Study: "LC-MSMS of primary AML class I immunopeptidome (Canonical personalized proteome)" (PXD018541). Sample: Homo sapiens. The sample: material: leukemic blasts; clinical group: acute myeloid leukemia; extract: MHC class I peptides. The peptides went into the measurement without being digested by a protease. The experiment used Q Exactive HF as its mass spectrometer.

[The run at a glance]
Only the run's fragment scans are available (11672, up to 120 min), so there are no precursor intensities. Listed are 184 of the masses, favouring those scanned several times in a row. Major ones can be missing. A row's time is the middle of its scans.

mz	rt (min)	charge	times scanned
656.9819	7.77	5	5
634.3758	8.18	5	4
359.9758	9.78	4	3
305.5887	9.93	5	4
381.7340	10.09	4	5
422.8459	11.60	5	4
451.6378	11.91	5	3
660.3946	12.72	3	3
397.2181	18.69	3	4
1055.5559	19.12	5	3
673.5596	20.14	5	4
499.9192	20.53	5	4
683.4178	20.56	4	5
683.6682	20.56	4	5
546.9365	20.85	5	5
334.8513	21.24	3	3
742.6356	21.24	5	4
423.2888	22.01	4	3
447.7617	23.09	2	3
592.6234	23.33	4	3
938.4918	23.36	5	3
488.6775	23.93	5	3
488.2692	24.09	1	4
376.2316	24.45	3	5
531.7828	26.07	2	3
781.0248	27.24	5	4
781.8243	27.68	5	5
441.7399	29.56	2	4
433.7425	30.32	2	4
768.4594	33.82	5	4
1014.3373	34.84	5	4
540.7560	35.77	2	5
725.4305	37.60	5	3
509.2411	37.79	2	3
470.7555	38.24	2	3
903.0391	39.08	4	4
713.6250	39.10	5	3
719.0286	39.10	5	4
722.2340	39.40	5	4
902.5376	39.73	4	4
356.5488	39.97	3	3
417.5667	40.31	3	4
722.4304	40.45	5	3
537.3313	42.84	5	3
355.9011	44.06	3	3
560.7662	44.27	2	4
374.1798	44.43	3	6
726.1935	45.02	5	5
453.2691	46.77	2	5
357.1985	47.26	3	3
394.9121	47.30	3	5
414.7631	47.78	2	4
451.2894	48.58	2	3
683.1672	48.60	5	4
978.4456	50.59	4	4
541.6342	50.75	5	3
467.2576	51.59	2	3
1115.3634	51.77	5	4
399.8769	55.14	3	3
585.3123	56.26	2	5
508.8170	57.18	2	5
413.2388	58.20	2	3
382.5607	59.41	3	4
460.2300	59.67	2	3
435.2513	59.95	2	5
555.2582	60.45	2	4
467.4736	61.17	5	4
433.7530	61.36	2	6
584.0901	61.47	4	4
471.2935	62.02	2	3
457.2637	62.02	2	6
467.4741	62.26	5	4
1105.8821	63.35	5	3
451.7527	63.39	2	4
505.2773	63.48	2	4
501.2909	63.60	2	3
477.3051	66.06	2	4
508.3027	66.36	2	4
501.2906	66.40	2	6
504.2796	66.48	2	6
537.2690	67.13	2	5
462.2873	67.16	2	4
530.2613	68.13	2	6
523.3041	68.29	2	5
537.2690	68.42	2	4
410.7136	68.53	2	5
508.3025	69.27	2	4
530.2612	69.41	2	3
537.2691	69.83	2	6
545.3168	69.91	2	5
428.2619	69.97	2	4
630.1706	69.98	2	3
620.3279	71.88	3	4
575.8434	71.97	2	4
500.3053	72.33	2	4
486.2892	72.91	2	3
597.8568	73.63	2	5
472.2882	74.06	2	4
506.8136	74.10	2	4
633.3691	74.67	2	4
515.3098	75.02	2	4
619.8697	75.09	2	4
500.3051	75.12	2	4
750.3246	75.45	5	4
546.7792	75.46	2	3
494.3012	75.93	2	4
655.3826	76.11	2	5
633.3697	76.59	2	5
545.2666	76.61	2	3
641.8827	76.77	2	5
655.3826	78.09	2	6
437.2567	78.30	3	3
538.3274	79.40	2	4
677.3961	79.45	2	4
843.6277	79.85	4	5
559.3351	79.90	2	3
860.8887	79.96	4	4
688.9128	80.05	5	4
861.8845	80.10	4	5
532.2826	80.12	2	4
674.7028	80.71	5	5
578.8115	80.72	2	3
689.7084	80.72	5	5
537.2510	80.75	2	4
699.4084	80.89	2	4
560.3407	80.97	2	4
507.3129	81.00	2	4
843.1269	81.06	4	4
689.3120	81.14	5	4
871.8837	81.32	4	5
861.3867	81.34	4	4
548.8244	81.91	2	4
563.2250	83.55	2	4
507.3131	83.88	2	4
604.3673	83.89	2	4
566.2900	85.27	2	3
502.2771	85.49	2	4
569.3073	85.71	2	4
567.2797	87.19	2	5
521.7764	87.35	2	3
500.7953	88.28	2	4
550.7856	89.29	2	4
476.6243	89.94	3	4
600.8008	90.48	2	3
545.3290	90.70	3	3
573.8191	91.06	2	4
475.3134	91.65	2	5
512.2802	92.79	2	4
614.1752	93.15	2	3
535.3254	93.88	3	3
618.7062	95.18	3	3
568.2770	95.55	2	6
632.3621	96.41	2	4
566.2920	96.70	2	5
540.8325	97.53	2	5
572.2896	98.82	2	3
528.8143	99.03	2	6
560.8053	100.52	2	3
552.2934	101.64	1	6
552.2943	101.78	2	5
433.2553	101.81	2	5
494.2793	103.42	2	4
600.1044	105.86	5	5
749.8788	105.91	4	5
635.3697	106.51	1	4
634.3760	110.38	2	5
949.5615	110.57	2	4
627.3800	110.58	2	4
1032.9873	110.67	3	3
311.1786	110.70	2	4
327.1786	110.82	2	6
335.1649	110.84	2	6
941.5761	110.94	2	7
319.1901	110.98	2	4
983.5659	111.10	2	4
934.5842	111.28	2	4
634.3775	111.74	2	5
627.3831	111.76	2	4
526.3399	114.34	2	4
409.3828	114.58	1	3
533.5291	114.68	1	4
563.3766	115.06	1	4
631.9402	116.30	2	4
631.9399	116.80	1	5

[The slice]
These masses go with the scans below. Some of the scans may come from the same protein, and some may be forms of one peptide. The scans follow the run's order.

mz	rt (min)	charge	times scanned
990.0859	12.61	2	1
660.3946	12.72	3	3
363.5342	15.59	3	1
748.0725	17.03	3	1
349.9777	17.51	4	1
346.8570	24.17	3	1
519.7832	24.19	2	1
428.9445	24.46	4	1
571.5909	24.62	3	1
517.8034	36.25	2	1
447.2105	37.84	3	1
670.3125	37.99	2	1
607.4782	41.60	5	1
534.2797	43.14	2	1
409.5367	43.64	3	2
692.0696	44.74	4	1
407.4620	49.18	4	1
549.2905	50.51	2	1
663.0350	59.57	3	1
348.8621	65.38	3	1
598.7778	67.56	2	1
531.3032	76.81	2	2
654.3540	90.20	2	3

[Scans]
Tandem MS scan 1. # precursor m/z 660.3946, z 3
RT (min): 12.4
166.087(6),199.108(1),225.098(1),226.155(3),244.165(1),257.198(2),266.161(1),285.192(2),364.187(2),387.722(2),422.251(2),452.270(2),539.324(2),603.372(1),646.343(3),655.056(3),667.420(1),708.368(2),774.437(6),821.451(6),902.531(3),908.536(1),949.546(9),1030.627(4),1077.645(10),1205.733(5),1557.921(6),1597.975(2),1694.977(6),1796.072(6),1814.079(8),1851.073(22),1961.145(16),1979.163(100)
Interpretation: KGVHSHKKKKIRTSPTF
ID confidence: 0.99
Ions assigned: 166.087: y1; 199.108: internal PT; 225.098: internal HS; 257.198: a3; 266.161: internal HK; 285.192: b3; 364.187: y3; 387.722: b7^2; 422.251: b4; 539.324: y9^2; 603.372: y10^2; 646.343: b6; 667.420: y11^2; 708.368: y6; 774.437: b7; 821.451: y7; 902.531: b8; 949.546: y8; 1030.627: b9; 1077.645: y9; 1205.733: y10; 1557.921: y13; 1597.975: b14-18; 1694.977: y14; 1796.072: b16-18; 1814.079: b16; 1851.073: y16; 1979.163: prec

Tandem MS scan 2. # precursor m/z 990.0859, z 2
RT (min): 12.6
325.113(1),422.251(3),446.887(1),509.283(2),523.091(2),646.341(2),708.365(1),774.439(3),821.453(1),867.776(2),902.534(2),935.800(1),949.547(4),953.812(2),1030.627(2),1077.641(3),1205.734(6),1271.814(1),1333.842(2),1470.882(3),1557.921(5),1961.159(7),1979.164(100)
The same neutral mass as scan 1, at another charge and at about the same time. Recurring here: that scan's b8, b9, y6, y7, y8, y9, y10 and y13.
Interpretation: KGVHSHKKKKIRTSPTF
ID confidence: 0.99
Ions assigned: 422.251: b4; 509.283: b5; 646.341: b6; 708.365: y6; 774.439: b7; 821.453: y7; 902.534: b8; 949.547: y8; 1030.627: b9; 1077.641: y9; 1205.734: y10; 1271.814: b11; 1333.842: y11; 1470.882: y12; 1557.921: y13; 1979.164: prec

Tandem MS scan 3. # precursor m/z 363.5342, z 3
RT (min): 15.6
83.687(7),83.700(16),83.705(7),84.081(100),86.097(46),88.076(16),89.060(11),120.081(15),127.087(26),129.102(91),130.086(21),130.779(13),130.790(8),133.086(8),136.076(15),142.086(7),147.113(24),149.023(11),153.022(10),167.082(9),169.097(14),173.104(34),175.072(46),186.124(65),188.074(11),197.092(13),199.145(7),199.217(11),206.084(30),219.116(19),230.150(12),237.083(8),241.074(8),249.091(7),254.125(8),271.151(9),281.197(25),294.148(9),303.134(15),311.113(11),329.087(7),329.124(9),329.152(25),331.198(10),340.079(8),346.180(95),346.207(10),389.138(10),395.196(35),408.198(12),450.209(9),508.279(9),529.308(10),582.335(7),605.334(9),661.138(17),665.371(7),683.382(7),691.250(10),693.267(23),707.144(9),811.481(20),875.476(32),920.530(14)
Interpretation: NVNRPLTM[+15.9949]K
ID confidence: 0.99
Ions assigned: 84.081: immonium K-17; 86.097: immonium L/I; 129.102: y1-18; 130.086: y1-17; 147.113: y1; 186.124: a2; 197.092: b2-17; 230.150: y2-64; 294.148: y2; 331.198: y3-64; 395.196: y3; 508.279: y4; 605.334: y5; 811.481: y7-64; 875.476: y7

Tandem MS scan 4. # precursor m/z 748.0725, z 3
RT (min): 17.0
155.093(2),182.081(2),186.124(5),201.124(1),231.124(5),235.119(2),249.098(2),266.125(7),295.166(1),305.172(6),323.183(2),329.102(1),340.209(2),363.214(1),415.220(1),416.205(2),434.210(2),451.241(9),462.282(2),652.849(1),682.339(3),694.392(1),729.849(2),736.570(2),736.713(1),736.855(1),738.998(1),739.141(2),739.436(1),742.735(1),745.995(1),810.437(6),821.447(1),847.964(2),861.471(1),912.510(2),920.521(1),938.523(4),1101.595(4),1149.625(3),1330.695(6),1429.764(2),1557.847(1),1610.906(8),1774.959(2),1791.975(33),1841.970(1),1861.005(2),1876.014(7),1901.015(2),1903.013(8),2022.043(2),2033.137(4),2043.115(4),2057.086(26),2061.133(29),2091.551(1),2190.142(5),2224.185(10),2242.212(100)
Interpretation: GKHQPHKVTQYKKGKDSLY
ID confidence: 0.99
Ions assigned: 182.081: y1; 186.124: b2; 201.124: internal VT; 235.119: internal PH; 266.125: internal HQ; 295.166: y2; 305.172: b3-18; 323.183: b3; 363.214: internal PHK; 434.210: b4-17; 451.241: b4; 462.282: internal PHKV; 652.849: b11^2; 682.339: y6; 810.437: y7; 847.964: y14^2; 912.510: b8; 920.521: y8-18; 938.523: y8; 1101.595: y9; 1330.695: y11; 1429.764: y12; 1557.847: y13; 1774.959: y15-17; 1791.975: y15; 1861.005: b16; 1903.013: y16-17; 2033.137: a18; 2043.115: b18-18; 2057.086: y17; 2061.133: b18; 2242.212: prec

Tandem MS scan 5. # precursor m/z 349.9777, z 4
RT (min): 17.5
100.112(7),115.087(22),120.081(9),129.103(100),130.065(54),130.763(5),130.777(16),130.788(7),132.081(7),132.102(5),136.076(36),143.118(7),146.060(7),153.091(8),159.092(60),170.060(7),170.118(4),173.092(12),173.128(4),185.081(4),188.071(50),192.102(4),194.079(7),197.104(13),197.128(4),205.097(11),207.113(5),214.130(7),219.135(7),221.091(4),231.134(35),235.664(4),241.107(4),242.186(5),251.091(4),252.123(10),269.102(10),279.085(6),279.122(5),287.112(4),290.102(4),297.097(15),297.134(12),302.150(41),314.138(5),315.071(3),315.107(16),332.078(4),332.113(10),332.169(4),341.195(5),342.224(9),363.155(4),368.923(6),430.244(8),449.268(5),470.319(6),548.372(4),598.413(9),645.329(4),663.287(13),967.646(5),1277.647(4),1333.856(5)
Interpretation: GRKKKKQLKPW
ID confidence: 0.99
Ions assigned: 159.092: immonium W; 197.104: b2-17; 205.097: y1; 207.113: y3-17^2; 214.130: b2; 235.664: b4^2; 302.150: y2; 342.224: b3; 430.244: y3; 470.319: b4; 548.372: b9^2; 598.413: b5; 967.646: b8

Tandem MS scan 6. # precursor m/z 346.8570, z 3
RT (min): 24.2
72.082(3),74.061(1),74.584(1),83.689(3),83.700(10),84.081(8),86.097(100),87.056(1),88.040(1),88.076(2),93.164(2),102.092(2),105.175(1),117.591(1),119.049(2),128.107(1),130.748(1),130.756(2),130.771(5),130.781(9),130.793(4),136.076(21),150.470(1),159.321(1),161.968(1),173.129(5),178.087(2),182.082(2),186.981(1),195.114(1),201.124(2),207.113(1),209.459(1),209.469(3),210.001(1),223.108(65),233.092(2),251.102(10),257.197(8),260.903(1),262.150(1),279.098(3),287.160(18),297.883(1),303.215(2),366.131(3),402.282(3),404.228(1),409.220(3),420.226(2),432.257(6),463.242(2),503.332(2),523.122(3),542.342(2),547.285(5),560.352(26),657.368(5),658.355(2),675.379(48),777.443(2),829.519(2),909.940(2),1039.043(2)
Interpretation: ISYDGTVRK
ID confidence: 0.99
Ions assigned: 72.082: immonium V; 74.061: y1^2; 84.081: immonium K-17; 86.097: immonium L/I; 88.040: immonium D; 136.076: immonium Y; 173.129: a2; 201.124: b2; 223.108: internal SY-28; 233.092: internal SY-18; 251.102: internal SY; 279.098: internal YD; 303.215: y2; 366.131: internal SYD; 402.282: y3; 463.242: y8^2; 503.332: y4; 542.342: y5-18; 560.352: y5; 657.368: y6-18; 658.355: y6-17; 675.379: y6

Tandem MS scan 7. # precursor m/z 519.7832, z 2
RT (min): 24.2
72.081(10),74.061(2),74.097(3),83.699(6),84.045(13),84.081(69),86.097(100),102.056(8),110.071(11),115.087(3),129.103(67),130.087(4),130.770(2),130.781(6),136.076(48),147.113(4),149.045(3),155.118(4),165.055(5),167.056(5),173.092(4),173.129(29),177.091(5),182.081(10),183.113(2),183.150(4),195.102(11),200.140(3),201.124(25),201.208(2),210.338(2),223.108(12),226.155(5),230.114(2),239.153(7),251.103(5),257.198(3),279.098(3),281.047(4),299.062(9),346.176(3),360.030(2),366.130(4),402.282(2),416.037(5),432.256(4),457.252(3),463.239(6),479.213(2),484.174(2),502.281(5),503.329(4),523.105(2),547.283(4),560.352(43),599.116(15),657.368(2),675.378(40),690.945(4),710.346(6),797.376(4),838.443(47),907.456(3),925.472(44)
Same neutral mass as scan 6, at another charge and at about the same time. Shared peaks include scan 6's b2, y3, y4, y5, y6 and y8^2.
Interpretation: ISYDGTVRK
ID confidence: 0.99
Ions assigned: 72.081: immonium V; 74.061: immonium T; 84.081: immonium K-17; 86.097: immonium L/I; 129.103: y1-18; 130.087: y1-17; 136.076: immonium Y; 147.113: y1; 173.129: a2; 183.113: b2-18; 201.124: b2; 223.108: internal SY-28; 251.103: internal SY; 279.098: internal YD; 346.176: b3-18; 366.130: internal SYD; 402.282: y3; 463.239: y8^2; 479.213: b4; 503.329: y4; 560.352: y5; 657.368: y6-18; 675.378: y6; 838.443: y7; 907.456: y8-18; 925.472: y8

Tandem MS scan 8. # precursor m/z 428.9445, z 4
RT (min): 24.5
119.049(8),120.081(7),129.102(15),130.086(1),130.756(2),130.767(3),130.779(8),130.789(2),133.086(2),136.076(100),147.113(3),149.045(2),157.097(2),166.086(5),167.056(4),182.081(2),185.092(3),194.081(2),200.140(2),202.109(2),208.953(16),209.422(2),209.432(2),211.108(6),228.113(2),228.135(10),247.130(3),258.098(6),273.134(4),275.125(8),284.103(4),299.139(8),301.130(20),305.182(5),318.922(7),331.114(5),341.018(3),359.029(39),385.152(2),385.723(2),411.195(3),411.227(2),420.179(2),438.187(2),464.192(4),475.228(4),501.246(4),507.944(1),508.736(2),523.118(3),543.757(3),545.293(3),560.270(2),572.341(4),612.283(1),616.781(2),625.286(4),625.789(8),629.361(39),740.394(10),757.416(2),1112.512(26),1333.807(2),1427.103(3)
Interpretation: YYHHPQDRDRYY
ID confidence: 0.90
Ions assigned: 136.076: immonium Y; 182.081: y1; 299.139: a2; 301.130: b4^2; 438.187: internal YHH; 464.192: b3; 501.246: y3; 616.781: y9-17^2; 625.286: y9^2; 1112.512: y8

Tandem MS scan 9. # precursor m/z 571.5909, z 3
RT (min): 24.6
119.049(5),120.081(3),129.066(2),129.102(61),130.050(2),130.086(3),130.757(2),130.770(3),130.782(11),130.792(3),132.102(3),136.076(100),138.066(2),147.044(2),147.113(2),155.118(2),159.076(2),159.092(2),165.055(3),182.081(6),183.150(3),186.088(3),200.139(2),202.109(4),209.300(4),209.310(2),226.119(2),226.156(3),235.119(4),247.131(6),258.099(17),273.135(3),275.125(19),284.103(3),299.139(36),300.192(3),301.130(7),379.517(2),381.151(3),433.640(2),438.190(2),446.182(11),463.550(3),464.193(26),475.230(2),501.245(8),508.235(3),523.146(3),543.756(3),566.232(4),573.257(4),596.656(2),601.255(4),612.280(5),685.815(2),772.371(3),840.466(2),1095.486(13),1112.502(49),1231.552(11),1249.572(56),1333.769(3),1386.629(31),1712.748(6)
Same neutral mass as scan 8, at another charge and at about the same time. Recurring here: that scan's b3, b4^2, y1, y3 and y8.
Interpretation: YYHHPQDRDRYY
ID confidence: 0.99
Ions assigned: 136.076: immonium Y; 182.081: y1; 226.119: internal PQ; 235.119: internal HP; 247.131: internal HH-28; 275.125: internal HH; 299.139: a2; 301.130: b4^2; 438.190: internal YHH; 446.182: b3-18; 464.193: b3; 501.245: y3; 508.235: y7^2; 573.257: a4; 601.255: b4; 772.371: y5; 1095.486: y8-17; 1112.502: y8; 1231.552: y9-18; 1249.572: y9; 1386.629: y10; 1712.748: prec

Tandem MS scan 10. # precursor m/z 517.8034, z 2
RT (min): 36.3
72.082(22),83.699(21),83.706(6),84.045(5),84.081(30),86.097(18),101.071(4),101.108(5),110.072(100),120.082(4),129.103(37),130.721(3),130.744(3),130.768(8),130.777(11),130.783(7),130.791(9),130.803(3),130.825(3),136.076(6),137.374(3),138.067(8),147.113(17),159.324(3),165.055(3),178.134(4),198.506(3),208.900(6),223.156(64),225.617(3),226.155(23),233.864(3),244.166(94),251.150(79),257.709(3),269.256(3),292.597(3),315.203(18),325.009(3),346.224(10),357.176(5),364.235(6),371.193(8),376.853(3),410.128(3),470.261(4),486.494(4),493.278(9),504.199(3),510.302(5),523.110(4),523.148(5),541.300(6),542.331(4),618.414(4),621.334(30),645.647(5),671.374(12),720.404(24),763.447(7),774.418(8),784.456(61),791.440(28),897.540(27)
Interpretation: HLLEQVAPK
ID confidence: 0.99
Ions assigned: 72.082: immonium V; 84.045: immonium E-18; 84.081: immonium K-17; 86.097: immonium L/I; 101.071: immonium Q; 101.108: immonium K; 110.072: immonium H; 129.103: y1-18; 147.113: y1; 223.156: a2; 226.155: y2-18; 244.166: y2; 251.150: b2; 315.203: y3; 346.224: b3-18; 357.176: internal EQV; 364.235: b3; 371.193: internal LEQ; 470.261: internal LEQV; 493.278: b4; 542.331: y5; 621.334: b5; 671.374: y6; 720.404: b6; 763.447: a7; 774.418: b7-17; 784.456: y7; 791.440: b7; 897.540: y8

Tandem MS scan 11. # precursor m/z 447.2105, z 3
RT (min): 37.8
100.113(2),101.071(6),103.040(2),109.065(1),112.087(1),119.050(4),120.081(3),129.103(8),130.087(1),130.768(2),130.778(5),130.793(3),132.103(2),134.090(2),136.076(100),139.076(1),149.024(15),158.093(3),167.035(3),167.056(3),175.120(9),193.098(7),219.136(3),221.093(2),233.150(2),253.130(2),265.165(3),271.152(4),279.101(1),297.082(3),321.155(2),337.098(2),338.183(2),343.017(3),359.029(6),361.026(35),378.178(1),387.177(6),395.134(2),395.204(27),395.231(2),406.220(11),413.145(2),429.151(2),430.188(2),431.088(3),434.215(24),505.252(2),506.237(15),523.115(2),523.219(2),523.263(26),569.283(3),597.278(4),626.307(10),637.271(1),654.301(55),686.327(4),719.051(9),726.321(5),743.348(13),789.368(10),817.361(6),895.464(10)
Interpretation: RNYYGYQGYR
ID confidence: 0.99
Ions assigned: 101.071: immonium Q; 112.087: immonium R-17; 136.076: immonium Y; 158.093: y1-17; 175.120: y1; 193.098: internal YG-28; 221.093: internal YG; 271.152: b2; 321.155: y2-17; 338.183: y2; 378.178: y3-17; 395.204: y3; 406.220: a3; 434.215: b3; 505.252: y4-18; 506.237: y4-17; 523.263: y4; 569.283: a4; 597.278: b4; 626.307: a5; 637.271: b5-17; 654.301: b5; 686.327: y5; 726.321: y6-17; 743.348: y6; 789.368: a6; 817.361: b6

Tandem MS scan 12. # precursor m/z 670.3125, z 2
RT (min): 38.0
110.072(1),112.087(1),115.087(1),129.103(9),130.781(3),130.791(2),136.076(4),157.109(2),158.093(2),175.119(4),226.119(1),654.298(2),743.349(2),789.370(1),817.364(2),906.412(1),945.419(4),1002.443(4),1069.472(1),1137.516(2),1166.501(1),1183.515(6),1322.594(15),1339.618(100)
The same neutral mass as scan 11, in a different charge state and at about the same time. The peaks in common include that scan's b5, b6, y1 and y6.
Interpretation: RNYYGYQGYR
ID confidence: 0.99
Ions assigned: 112.087: immonium R-17; 136.076: immonium Y; 157.109: y1-18; 158.093: y1-17; 175.119: y1; 654.298: b5; 743.349: y6; 789.370: a6; 817.364: b6; 906.412: y7; 945.419: b7; 1002.443: b8; 1069.472: y8; 1166.501: y9-17; 1183.515: y9; 1339.618: prec

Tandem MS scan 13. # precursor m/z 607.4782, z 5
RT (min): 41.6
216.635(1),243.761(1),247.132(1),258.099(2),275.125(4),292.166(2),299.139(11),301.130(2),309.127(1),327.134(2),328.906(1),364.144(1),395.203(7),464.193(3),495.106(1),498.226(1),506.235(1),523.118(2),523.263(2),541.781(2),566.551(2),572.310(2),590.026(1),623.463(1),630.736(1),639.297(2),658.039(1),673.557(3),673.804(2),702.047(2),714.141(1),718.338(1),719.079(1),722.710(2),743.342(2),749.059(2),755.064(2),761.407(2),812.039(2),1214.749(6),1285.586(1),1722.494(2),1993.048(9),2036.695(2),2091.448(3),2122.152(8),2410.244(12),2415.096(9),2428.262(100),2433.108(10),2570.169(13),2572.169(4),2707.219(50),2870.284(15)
Compared with scan 9, the neutral mass is about 1320.60 Da heavier. Shared peaks include scan 9's b3 and b4^2. Moved by the same mass: that scan's y8 to 2433.108 (y18 here), y9 to 2570.169 (y19 here), y10 to 2707.219 (y20 here).
Interpretation: YYHHPQDRDRYYRNYYGYQGYR
ID confidence: 0.90
Ions assigned: 299.139: a2; 301.130: b4^2; 309.127: b2-18; 327.134: b2; 395.203: y3; 464.193: b3; 506.235: y4-17; 523.263: y4; 743.342: y6; 1285.586: y19^2; 2415.096: y18-18; 2433.108: y18; 2570.169: y19; 2707.219: y20; 2870.284: y21

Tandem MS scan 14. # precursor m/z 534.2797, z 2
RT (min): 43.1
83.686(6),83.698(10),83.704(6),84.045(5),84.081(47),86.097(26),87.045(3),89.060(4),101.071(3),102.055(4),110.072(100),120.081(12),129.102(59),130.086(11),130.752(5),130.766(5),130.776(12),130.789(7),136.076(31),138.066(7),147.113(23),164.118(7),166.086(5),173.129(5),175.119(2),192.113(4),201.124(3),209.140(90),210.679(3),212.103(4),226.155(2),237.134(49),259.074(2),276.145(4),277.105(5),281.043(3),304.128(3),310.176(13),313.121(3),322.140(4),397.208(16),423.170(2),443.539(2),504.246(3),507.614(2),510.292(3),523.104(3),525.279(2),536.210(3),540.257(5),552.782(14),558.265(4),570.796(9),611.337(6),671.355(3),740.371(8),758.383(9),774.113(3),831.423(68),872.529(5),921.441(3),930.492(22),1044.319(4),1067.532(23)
Interpretation: HVGYTLSYK
ID confidence: 0.99
Ions assigned: 84.081: immonium K-17; 86.097: immonium L/I; 110.072: immonium H; 129.102: y1-18; 130.086: y1-17; 136.076: immonium Y; 147.113: y1; 173.129: internal LS-28; 201.124: internal LS; 209.140: a2; 237.134: b2; 276.145: b3-18; 304.128: internal GYT-18; 310.176: y2; 322.140: internal GYT; 397.208: y3; 510.292: y4; 525.279: prec-18^2; 540.257: b5-18; 558.265: b5; 611.337: y5; 671.355: b6; 740.371: b7-18; 758.383: b7; 831.423: y7; 921.441: b8; 930.492: y8

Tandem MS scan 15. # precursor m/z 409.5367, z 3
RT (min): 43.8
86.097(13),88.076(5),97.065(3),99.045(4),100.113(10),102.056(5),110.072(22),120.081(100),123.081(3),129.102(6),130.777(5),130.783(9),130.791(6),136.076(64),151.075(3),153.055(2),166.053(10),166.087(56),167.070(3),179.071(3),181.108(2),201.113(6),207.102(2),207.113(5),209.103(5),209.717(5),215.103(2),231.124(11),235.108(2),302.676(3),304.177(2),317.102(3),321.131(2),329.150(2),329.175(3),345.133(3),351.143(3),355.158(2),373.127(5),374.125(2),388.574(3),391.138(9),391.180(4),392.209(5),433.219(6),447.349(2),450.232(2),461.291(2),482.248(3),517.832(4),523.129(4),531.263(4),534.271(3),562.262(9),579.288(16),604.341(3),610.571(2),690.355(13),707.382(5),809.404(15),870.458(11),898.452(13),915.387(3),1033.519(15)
Interpretation: RFEEKHAYF
ID confidence: 0.99
Ions assigned: 102.056: immonium E; 110.072: immonium H; 120.081: immonium F; 136.076: immonium Y; 166.087: y1; 181.108: internal HA-28; 207.113: internal AY-28; 209.103: internal HA; 235.108: internal AY; 304.177: b2; 329.150: y2; 433.219: b3; 531.263: b8^2; 562.262: b4; 690.355: b5; 809.404: b6-18; 870.458: a7; 898.452: b7

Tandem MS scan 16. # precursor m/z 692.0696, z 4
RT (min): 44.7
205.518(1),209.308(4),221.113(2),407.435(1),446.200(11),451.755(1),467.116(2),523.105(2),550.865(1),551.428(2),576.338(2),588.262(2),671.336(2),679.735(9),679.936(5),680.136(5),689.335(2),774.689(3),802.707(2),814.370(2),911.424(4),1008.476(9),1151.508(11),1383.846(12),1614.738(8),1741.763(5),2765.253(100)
Interpretation: SSRDYPSSRDTRDYAPPPRDYTY
ID confidence: 0.60
Ions assigned: 446.200: b4; 814.370: y6; 911.424: y7; 1008.476: y8; 1151.508: b10; 1614.738: y13; 2765.253: prec

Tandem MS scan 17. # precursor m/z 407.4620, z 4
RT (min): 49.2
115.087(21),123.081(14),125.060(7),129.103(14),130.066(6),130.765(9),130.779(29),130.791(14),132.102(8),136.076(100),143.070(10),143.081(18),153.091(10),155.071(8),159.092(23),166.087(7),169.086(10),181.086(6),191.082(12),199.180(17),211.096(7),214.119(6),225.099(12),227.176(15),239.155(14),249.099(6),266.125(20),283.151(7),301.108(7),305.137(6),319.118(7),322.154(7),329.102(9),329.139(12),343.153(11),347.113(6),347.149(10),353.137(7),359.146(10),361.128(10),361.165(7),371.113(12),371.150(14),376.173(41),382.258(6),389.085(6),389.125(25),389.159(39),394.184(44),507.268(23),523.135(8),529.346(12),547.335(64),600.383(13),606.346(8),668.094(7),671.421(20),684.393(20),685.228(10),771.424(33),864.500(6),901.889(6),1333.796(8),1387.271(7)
Interpretation: HQQLYWSHPRKF
ID confidence: 0.99
Ions assigned: 136.076: immonium Y; 159.092: immonium W; 166.087: y1; 249.099: b2-17; 266.125: b2; 322.154: internal SHP; 376.173: b3-18; 382.258: internal PRK; 394.184: b3; 507.268: b4; 547.335: y4; 684.393: y5; 771.424: y6

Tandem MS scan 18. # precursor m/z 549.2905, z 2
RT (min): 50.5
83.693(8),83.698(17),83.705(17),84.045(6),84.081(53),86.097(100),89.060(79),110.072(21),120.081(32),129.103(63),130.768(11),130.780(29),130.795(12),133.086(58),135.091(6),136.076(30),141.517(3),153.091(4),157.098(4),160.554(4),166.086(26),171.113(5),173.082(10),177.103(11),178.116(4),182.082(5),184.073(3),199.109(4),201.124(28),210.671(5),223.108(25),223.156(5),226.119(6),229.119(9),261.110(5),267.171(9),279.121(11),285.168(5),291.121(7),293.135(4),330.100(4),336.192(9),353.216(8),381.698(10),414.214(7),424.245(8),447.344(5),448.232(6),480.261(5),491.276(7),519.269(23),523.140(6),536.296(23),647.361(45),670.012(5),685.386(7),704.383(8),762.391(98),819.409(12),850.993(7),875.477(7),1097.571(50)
Interpretation: RQYAKDIGF
ID confidence: 0.99
Ions assigned: 84.045: immonium Q-17; 84.081: immonium K-17; 86.097: immonium L/I; 120.081: immonium F; 136.076: immonium Y; 166.086: y1; 223.108: y2; 285.168: b2; 336.192: y3; 381.698: b6^2; 448.232: b3; 491.276: a4; 519.269: b4; 647.361: b5; 762.391: b6; 875.477: b7; 1097.571: prec

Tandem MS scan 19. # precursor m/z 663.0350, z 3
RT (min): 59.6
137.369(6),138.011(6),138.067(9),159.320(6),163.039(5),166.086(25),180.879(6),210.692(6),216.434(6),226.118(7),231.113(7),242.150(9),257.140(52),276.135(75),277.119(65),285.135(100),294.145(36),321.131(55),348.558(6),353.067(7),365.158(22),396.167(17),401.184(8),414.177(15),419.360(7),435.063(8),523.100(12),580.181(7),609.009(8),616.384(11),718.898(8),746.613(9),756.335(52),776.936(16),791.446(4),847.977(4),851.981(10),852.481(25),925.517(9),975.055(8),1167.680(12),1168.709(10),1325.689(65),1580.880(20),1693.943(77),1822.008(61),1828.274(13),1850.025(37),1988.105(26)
Interpretation: HFELGGDKKRKGQVIQF
ID confidence: 0.90
Ions assigned: 166.086: y1; 242.150: internal IQ; 257.140: a2; 276.135: y2-18; 277.119: y2-17; 285.135: b2; 294.145: y2; 396.167: b3-18; 414.177: b3; 616.384: y10^2; 756.335: b7; 851.981: y15^2; 925.517: y16^2; 1693.943: b15; 1822.008: b16; 1850.025: y16

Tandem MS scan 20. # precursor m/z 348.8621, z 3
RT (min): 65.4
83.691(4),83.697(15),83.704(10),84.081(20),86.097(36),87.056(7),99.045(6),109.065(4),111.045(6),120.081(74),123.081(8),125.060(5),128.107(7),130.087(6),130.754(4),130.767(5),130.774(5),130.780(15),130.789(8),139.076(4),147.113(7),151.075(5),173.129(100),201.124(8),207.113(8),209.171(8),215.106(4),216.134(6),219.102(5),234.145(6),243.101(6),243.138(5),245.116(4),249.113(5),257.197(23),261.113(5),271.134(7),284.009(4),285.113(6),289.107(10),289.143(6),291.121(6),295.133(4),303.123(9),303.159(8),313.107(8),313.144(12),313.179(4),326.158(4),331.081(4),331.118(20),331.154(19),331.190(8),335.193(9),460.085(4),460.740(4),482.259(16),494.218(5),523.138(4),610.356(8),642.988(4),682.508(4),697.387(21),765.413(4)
Interpretation: SIFSKFTSK
ID confidence: 0.99
Ions assigned: 84.081: immonium K-17; 86.097: immonium L/I; 120.081: immonium F; 130.087: y1-17; 147.113: y1; 173.129: a2; 201.124: b2; 216.134: y2-18; 234.145: y2; 335.193: y3; 482.259: y4; 610.356: y5; 697.387: y6

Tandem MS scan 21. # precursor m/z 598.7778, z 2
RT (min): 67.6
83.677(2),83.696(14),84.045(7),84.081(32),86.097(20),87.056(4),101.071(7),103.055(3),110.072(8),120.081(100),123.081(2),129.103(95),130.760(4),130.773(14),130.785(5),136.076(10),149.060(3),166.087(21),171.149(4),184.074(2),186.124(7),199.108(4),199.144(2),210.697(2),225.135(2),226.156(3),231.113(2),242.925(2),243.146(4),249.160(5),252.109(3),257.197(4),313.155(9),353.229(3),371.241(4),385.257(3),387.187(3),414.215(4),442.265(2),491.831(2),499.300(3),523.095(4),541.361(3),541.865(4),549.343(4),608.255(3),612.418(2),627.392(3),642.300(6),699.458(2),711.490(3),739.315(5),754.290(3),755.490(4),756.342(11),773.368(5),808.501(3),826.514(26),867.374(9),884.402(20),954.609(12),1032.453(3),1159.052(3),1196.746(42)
Interpretation: LYHNNNQFF
ID confidence: 0.99
Ions assigned: 84.045: immonium Q-17; 86.097: immonium L/I; 87.056: immonium N; 101.071: immonium Q; 110.072: immonium H; 120.081: immonium F; 136.076: immonium Y; 166.087: y1; 249.160: a2; 313.155: y2; 414.215: b3; 642.300: b5; 739.315: b6-17; 756.342: b6; 867.374: b7-17; 884.402: b7

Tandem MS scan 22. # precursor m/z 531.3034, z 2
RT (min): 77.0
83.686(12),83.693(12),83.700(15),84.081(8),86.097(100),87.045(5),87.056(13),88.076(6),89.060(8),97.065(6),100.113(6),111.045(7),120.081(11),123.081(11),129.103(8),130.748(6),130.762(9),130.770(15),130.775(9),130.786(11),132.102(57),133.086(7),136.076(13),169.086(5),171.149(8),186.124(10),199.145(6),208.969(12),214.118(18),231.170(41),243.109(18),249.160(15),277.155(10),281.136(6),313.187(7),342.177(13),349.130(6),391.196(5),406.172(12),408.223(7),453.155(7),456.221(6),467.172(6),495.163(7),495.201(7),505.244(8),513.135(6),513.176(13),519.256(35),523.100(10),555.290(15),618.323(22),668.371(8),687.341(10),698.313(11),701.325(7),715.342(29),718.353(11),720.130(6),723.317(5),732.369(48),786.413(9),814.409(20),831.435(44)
Interpretation: IYNQVNVVL
ID confidence: 0.99
Ions assigned: 86.097: immonium L/I; 87.056: immonium N; 132.102: y1; 136.076: immonium Y; 171.149: internal VV-28; 186.124: internal VN-28; 199.145: internal VV; 214.118: internal VN; 231.170: y2; 243.109: internal NQ; 249.160: a2; 277.155: b2; 313.187: internal VNV; 342.177: internal NQV; 391.196: b3; 406.172: internal YNQ; 456.221: internal NQVN; 505.244: internal YNQV; 519.256: b4; 618.323: b5; 715.342: b6-17; 732.369: b6; 814.409: b7-17; 831.435: b7

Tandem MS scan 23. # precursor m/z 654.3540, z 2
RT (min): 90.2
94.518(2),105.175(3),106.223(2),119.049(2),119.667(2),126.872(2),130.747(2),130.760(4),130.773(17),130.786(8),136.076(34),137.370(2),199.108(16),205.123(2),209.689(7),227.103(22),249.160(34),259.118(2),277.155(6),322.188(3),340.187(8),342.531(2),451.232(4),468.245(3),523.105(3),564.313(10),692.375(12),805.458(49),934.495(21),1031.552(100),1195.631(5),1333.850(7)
Interpretation: IYPELQIERF
ID confidence: 0.99
Ions assigned: 136.076: immonium Y; 199.108: internal PE-28; 227.103: internal PE; 249.160: a2; 277.155: b2; 322.188: y2; 340.187: internal PEL; 451.232: y3; 468.245: internal PELQ; 564.313: y4; 692.375: y5; 805.458: y6; 934.495: y7; 1031.552: y8

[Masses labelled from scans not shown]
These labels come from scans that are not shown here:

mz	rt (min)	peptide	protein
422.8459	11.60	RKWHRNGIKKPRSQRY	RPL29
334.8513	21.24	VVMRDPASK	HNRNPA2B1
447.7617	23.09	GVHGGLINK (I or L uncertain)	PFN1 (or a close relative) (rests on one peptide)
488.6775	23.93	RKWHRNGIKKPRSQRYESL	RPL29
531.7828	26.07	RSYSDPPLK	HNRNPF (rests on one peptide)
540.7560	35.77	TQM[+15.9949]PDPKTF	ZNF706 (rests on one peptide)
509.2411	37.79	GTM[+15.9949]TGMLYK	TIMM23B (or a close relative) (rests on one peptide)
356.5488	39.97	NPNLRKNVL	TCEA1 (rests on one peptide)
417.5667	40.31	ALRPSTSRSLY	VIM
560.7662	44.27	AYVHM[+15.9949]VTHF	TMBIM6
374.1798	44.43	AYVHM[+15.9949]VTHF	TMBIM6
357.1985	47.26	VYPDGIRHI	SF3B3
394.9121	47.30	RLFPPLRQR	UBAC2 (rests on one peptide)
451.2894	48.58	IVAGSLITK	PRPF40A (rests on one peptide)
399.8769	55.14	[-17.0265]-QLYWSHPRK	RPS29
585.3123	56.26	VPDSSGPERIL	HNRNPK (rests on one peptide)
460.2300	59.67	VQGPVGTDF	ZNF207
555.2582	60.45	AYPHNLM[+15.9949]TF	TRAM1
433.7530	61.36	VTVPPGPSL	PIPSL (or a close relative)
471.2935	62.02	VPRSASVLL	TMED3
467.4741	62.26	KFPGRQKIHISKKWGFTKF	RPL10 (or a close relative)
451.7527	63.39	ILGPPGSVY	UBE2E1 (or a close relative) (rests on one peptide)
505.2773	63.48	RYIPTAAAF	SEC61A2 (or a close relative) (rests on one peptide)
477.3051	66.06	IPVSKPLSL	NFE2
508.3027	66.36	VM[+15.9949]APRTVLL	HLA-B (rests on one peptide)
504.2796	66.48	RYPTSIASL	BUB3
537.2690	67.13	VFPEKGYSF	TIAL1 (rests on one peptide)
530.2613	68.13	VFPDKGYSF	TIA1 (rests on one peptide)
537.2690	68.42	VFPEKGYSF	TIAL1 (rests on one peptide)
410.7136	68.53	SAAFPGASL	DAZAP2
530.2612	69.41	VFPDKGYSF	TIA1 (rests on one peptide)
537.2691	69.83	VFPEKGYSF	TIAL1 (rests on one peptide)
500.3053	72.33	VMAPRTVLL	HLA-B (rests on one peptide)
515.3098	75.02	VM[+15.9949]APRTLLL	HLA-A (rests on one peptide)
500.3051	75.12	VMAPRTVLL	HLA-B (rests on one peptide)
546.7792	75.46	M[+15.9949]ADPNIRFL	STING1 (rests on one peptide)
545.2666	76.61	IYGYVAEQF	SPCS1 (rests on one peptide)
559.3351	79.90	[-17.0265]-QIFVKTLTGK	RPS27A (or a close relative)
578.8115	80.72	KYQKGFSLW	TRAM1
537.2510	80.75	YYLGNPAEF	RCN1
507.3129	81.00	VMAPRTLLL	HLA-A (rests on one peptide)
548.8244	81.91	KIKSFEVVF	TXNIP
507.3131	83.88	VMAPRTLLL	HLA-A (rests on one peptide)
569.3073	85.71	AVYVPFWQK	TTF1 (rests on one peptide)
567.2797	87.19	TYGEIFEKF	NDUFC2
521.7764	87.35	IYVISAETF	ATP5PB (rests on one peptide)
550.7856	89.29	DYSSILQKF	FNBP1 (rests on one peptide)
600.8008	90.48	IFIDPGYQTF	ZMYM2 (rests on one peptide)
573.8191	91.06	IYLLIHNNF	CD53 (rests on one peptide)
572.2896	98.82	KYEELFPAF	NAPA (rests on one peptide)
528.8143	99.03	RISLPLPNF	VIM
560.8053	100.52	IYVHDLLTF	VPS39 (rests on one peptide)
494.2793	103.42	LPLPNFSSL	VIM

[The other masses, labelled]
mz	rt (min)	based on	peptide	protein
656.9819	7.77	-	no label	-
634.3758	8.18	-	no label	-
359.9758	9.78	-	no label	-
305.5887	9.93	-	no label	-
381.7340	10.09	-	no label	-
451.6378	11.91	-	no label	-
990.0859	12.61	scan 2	KGVHSHKKKKIRTSPTF	RPL23A
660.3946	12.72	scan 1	KGVHSHKKKKIRTSPTF	RPL23A
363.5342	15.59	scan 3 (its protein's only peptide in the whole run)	NVNRPLTM[+15.9949]K	GATA2 (rests on one peptide)
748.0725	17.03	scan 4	GKHQPHKVTQYKKGKDSLY	RPL36A (or a close relative)
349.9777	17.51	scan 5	GRKKKKQLKPW	ZNF207
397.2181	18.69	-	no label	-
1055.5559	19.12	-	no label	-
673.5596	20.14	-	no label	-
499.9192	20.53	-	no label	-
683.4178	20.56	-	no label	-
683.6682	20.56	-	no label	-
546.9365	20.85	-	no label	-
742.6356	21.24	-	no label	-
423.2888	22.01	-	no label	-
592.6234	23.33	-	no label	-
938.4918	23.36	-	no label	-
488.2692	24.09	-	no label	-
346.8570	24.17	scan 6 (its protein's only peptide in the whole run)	ISYDGTVRK	TRGV9 (rests on one peptide)
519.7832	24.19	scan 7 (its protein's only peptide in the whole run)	ISYDGTVRK	TRGV9 (rests on one peptide)
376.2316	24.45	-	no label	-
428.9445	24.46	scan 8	YYHHPQDRDRYY	HNRNPUL2
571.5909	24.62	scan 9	YYHHPQDRDRYY	HNRNPUL2
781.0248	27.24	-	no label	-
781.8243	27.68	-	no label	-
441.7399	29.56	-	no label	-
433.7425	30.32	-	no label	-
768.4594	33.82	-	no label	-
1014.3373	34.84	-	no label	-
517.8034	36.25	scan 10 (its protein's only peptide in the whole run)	HLLEQVAPK	LCP1 (rests on one peptide)
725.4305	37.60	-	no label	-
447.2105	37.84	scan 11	RNYYGYQGYR	HNRNPUL2
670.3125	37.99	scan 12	RNYYGYQGYR	HNRNPUL2
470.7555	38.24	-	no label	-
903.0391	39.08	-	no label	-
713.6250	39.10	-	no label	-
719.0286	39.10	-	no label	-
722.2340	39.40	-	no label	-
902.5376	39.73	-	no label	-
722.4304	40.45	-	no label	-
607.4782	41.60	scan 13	YYHHPQDRDRYYRNYYGYQGYR	HNRNPUL2
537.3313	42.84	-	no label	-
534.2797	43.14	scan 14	HVGYTLSYK	HSH2D
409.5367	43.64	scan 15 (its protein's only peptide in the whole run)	RFEEKHAYF	CRNKL1 (rests on one peptide)
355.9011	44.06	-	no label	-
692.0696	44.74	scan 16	SSRDYPSSRDTRDYAPPPRDYTY (uncertain)	RBMX (or a close relative), if the peptide is right
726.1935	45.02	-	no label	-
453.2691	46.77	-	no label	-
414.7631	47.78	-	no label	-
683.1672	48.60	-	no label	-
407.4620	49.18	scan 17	HQQLYWSHPRKF	RPS29
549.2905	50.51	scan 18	RQYAKDIGF	RPS29
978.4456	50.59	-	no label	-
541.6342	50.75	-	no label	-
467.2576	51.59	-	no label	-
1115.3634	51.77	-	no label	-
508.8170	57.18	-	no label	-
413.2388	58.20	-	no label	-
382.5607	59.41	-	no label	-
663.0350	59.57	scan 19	HFELGGDKKRKGQVIQF	RPL36A (or a close relative)
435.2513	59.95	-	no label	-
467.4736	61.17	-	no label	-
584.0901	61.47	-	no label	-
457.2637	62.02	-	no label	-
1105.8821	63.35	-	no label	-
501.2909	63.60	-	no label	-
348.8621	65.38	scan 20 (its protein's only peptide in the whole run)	SIFSKFTSK	MARK2 (rests on one peptide)
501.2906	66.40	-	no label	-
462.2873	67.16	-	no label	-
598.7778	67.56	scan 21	LYHNNNQFF	NFATC1
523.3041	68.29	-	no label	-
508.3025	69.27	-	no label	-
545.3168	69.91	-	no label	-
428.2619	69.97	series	probably an ethoxylated polymer, one of a series with steps of C2H4O	-
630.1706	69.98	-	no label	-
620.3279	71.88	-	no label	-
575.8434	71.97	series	probably an ethoxylated polymer, one of a series with steps of C2H4O	-
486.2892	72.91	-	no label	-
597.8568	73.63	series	probably an ethoxylated polymer, one of a series with steps of C2H4O	-
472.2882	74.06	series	probably an ethoxylated polymer, one of a series with steps of C2H4O	-
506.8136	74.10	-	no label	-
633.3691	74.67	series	probably an ethoxylated polymer, one of a series with steps of C2H4O	-
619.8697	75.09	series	probably an ethoxylated polymer, one of a series with steps of C2H4O	-
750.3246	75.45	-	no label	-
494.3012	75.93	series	probably an ethoxylated polymer, one of a series with steps of C2H4O	-
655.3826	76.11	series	probably an ethoxylated polymer, one of a series with steps of C2H4O	-
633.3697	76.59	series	probably an ethoxylated polymer, one of a series with steps of C2H4O	-
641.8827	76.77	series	probably an ethoxylated polymer, one of a series with steps of C2H4O	-
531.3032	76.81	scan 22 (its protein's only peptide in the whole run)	IYNQVNVVL	CYRIB (rests on one peptide)
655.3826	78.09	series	probably an ethoxylated polymer, one of a series with steps of C2H4O	-
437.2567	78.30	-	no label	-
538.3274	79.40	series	probably an ethoxylated polymer, one of a series with steps of C2H4O	-
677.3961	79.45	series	probably an ethoxylated polymer, one of a series with steps of C2H4O	-
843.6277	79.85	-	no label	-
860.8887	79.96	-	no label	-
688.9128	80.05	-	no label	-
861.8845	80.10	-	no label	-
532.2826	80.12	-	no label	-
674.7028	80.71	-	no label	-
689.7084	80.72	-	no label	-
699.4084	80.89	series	probably an ethoxylated polymer, one of a series with steps of C2H4O	-
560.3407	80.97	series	probably an ethoxylated polymer, one of a series with steps of C2H4O	-
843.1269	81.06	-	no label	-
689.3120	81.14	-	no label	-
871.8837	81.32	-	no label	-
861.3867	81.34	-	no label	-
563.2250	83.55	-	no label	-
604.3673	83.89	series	probably an ethoxylated polymer, one of a series with steps of C2H4O	-
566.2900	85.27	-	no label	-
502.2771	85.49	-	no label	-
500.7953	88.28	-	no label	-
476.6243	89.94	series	probably an ethoxylated polymer, one of a series with steps of C2H4O	-
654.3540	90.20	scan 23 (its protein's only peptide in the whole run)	IYPELQIERF	APBB1IP (rests on one peptide)
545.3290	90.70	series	probably an ethoxylated polymer, one of a series with steps of C2H4O	-
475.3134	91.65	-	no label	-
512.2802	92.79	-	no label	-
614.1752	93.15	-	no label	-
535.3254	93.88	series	probably an ethoxylated polymer, one of a series with steps of C2H4O	-
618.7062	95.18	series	probably an ethoxylated polymer, one of a series with steps of C2H4O	-
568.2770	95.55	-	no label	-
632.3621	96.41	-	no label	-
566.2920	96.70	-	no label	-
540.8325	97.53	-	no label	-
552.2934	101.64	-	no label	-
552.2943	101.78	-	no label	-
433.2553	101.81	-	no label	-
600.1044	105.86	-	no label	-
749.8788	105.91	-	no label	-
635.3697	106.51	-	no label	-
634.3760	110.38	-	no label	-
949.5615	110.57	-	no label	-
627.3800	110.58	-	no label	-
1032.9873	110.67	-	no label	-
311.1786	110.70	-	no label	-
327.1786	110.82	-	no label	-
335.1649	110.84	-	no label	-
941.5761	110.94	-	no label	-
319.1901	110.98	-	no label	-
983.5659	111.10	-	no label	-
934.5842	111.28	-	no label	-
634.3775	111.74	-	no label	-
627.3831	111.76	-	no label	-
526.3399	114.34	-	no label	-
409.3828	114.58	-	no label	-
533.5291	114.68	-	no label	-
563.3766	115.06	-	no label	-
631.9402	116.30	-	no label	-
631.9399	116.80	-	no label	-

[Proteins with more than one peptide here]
- Scans 4 and 19: 2 peptides of Large ribosomal subunit protein eL42 (RPL36A, P83881). These scans cover residues 16-34 and 90-106 of its 106 residues. Each could also come from a close relative.
- Scans 8, 9, 11, 12 and 13: 3 peptides of Heterogeneous nuclear ribonucleoprotein U-like protein 2 (HNRNPUL2, Q1KMD3). These scans cover residues 726-747 of its 747 residues.
- Scans 17 and 18: 2 peptides of Small ribosomal subunit protein uS14 (RPS29, P62273). These scans cover residues 3-14 and 44-52 of its 56 residues.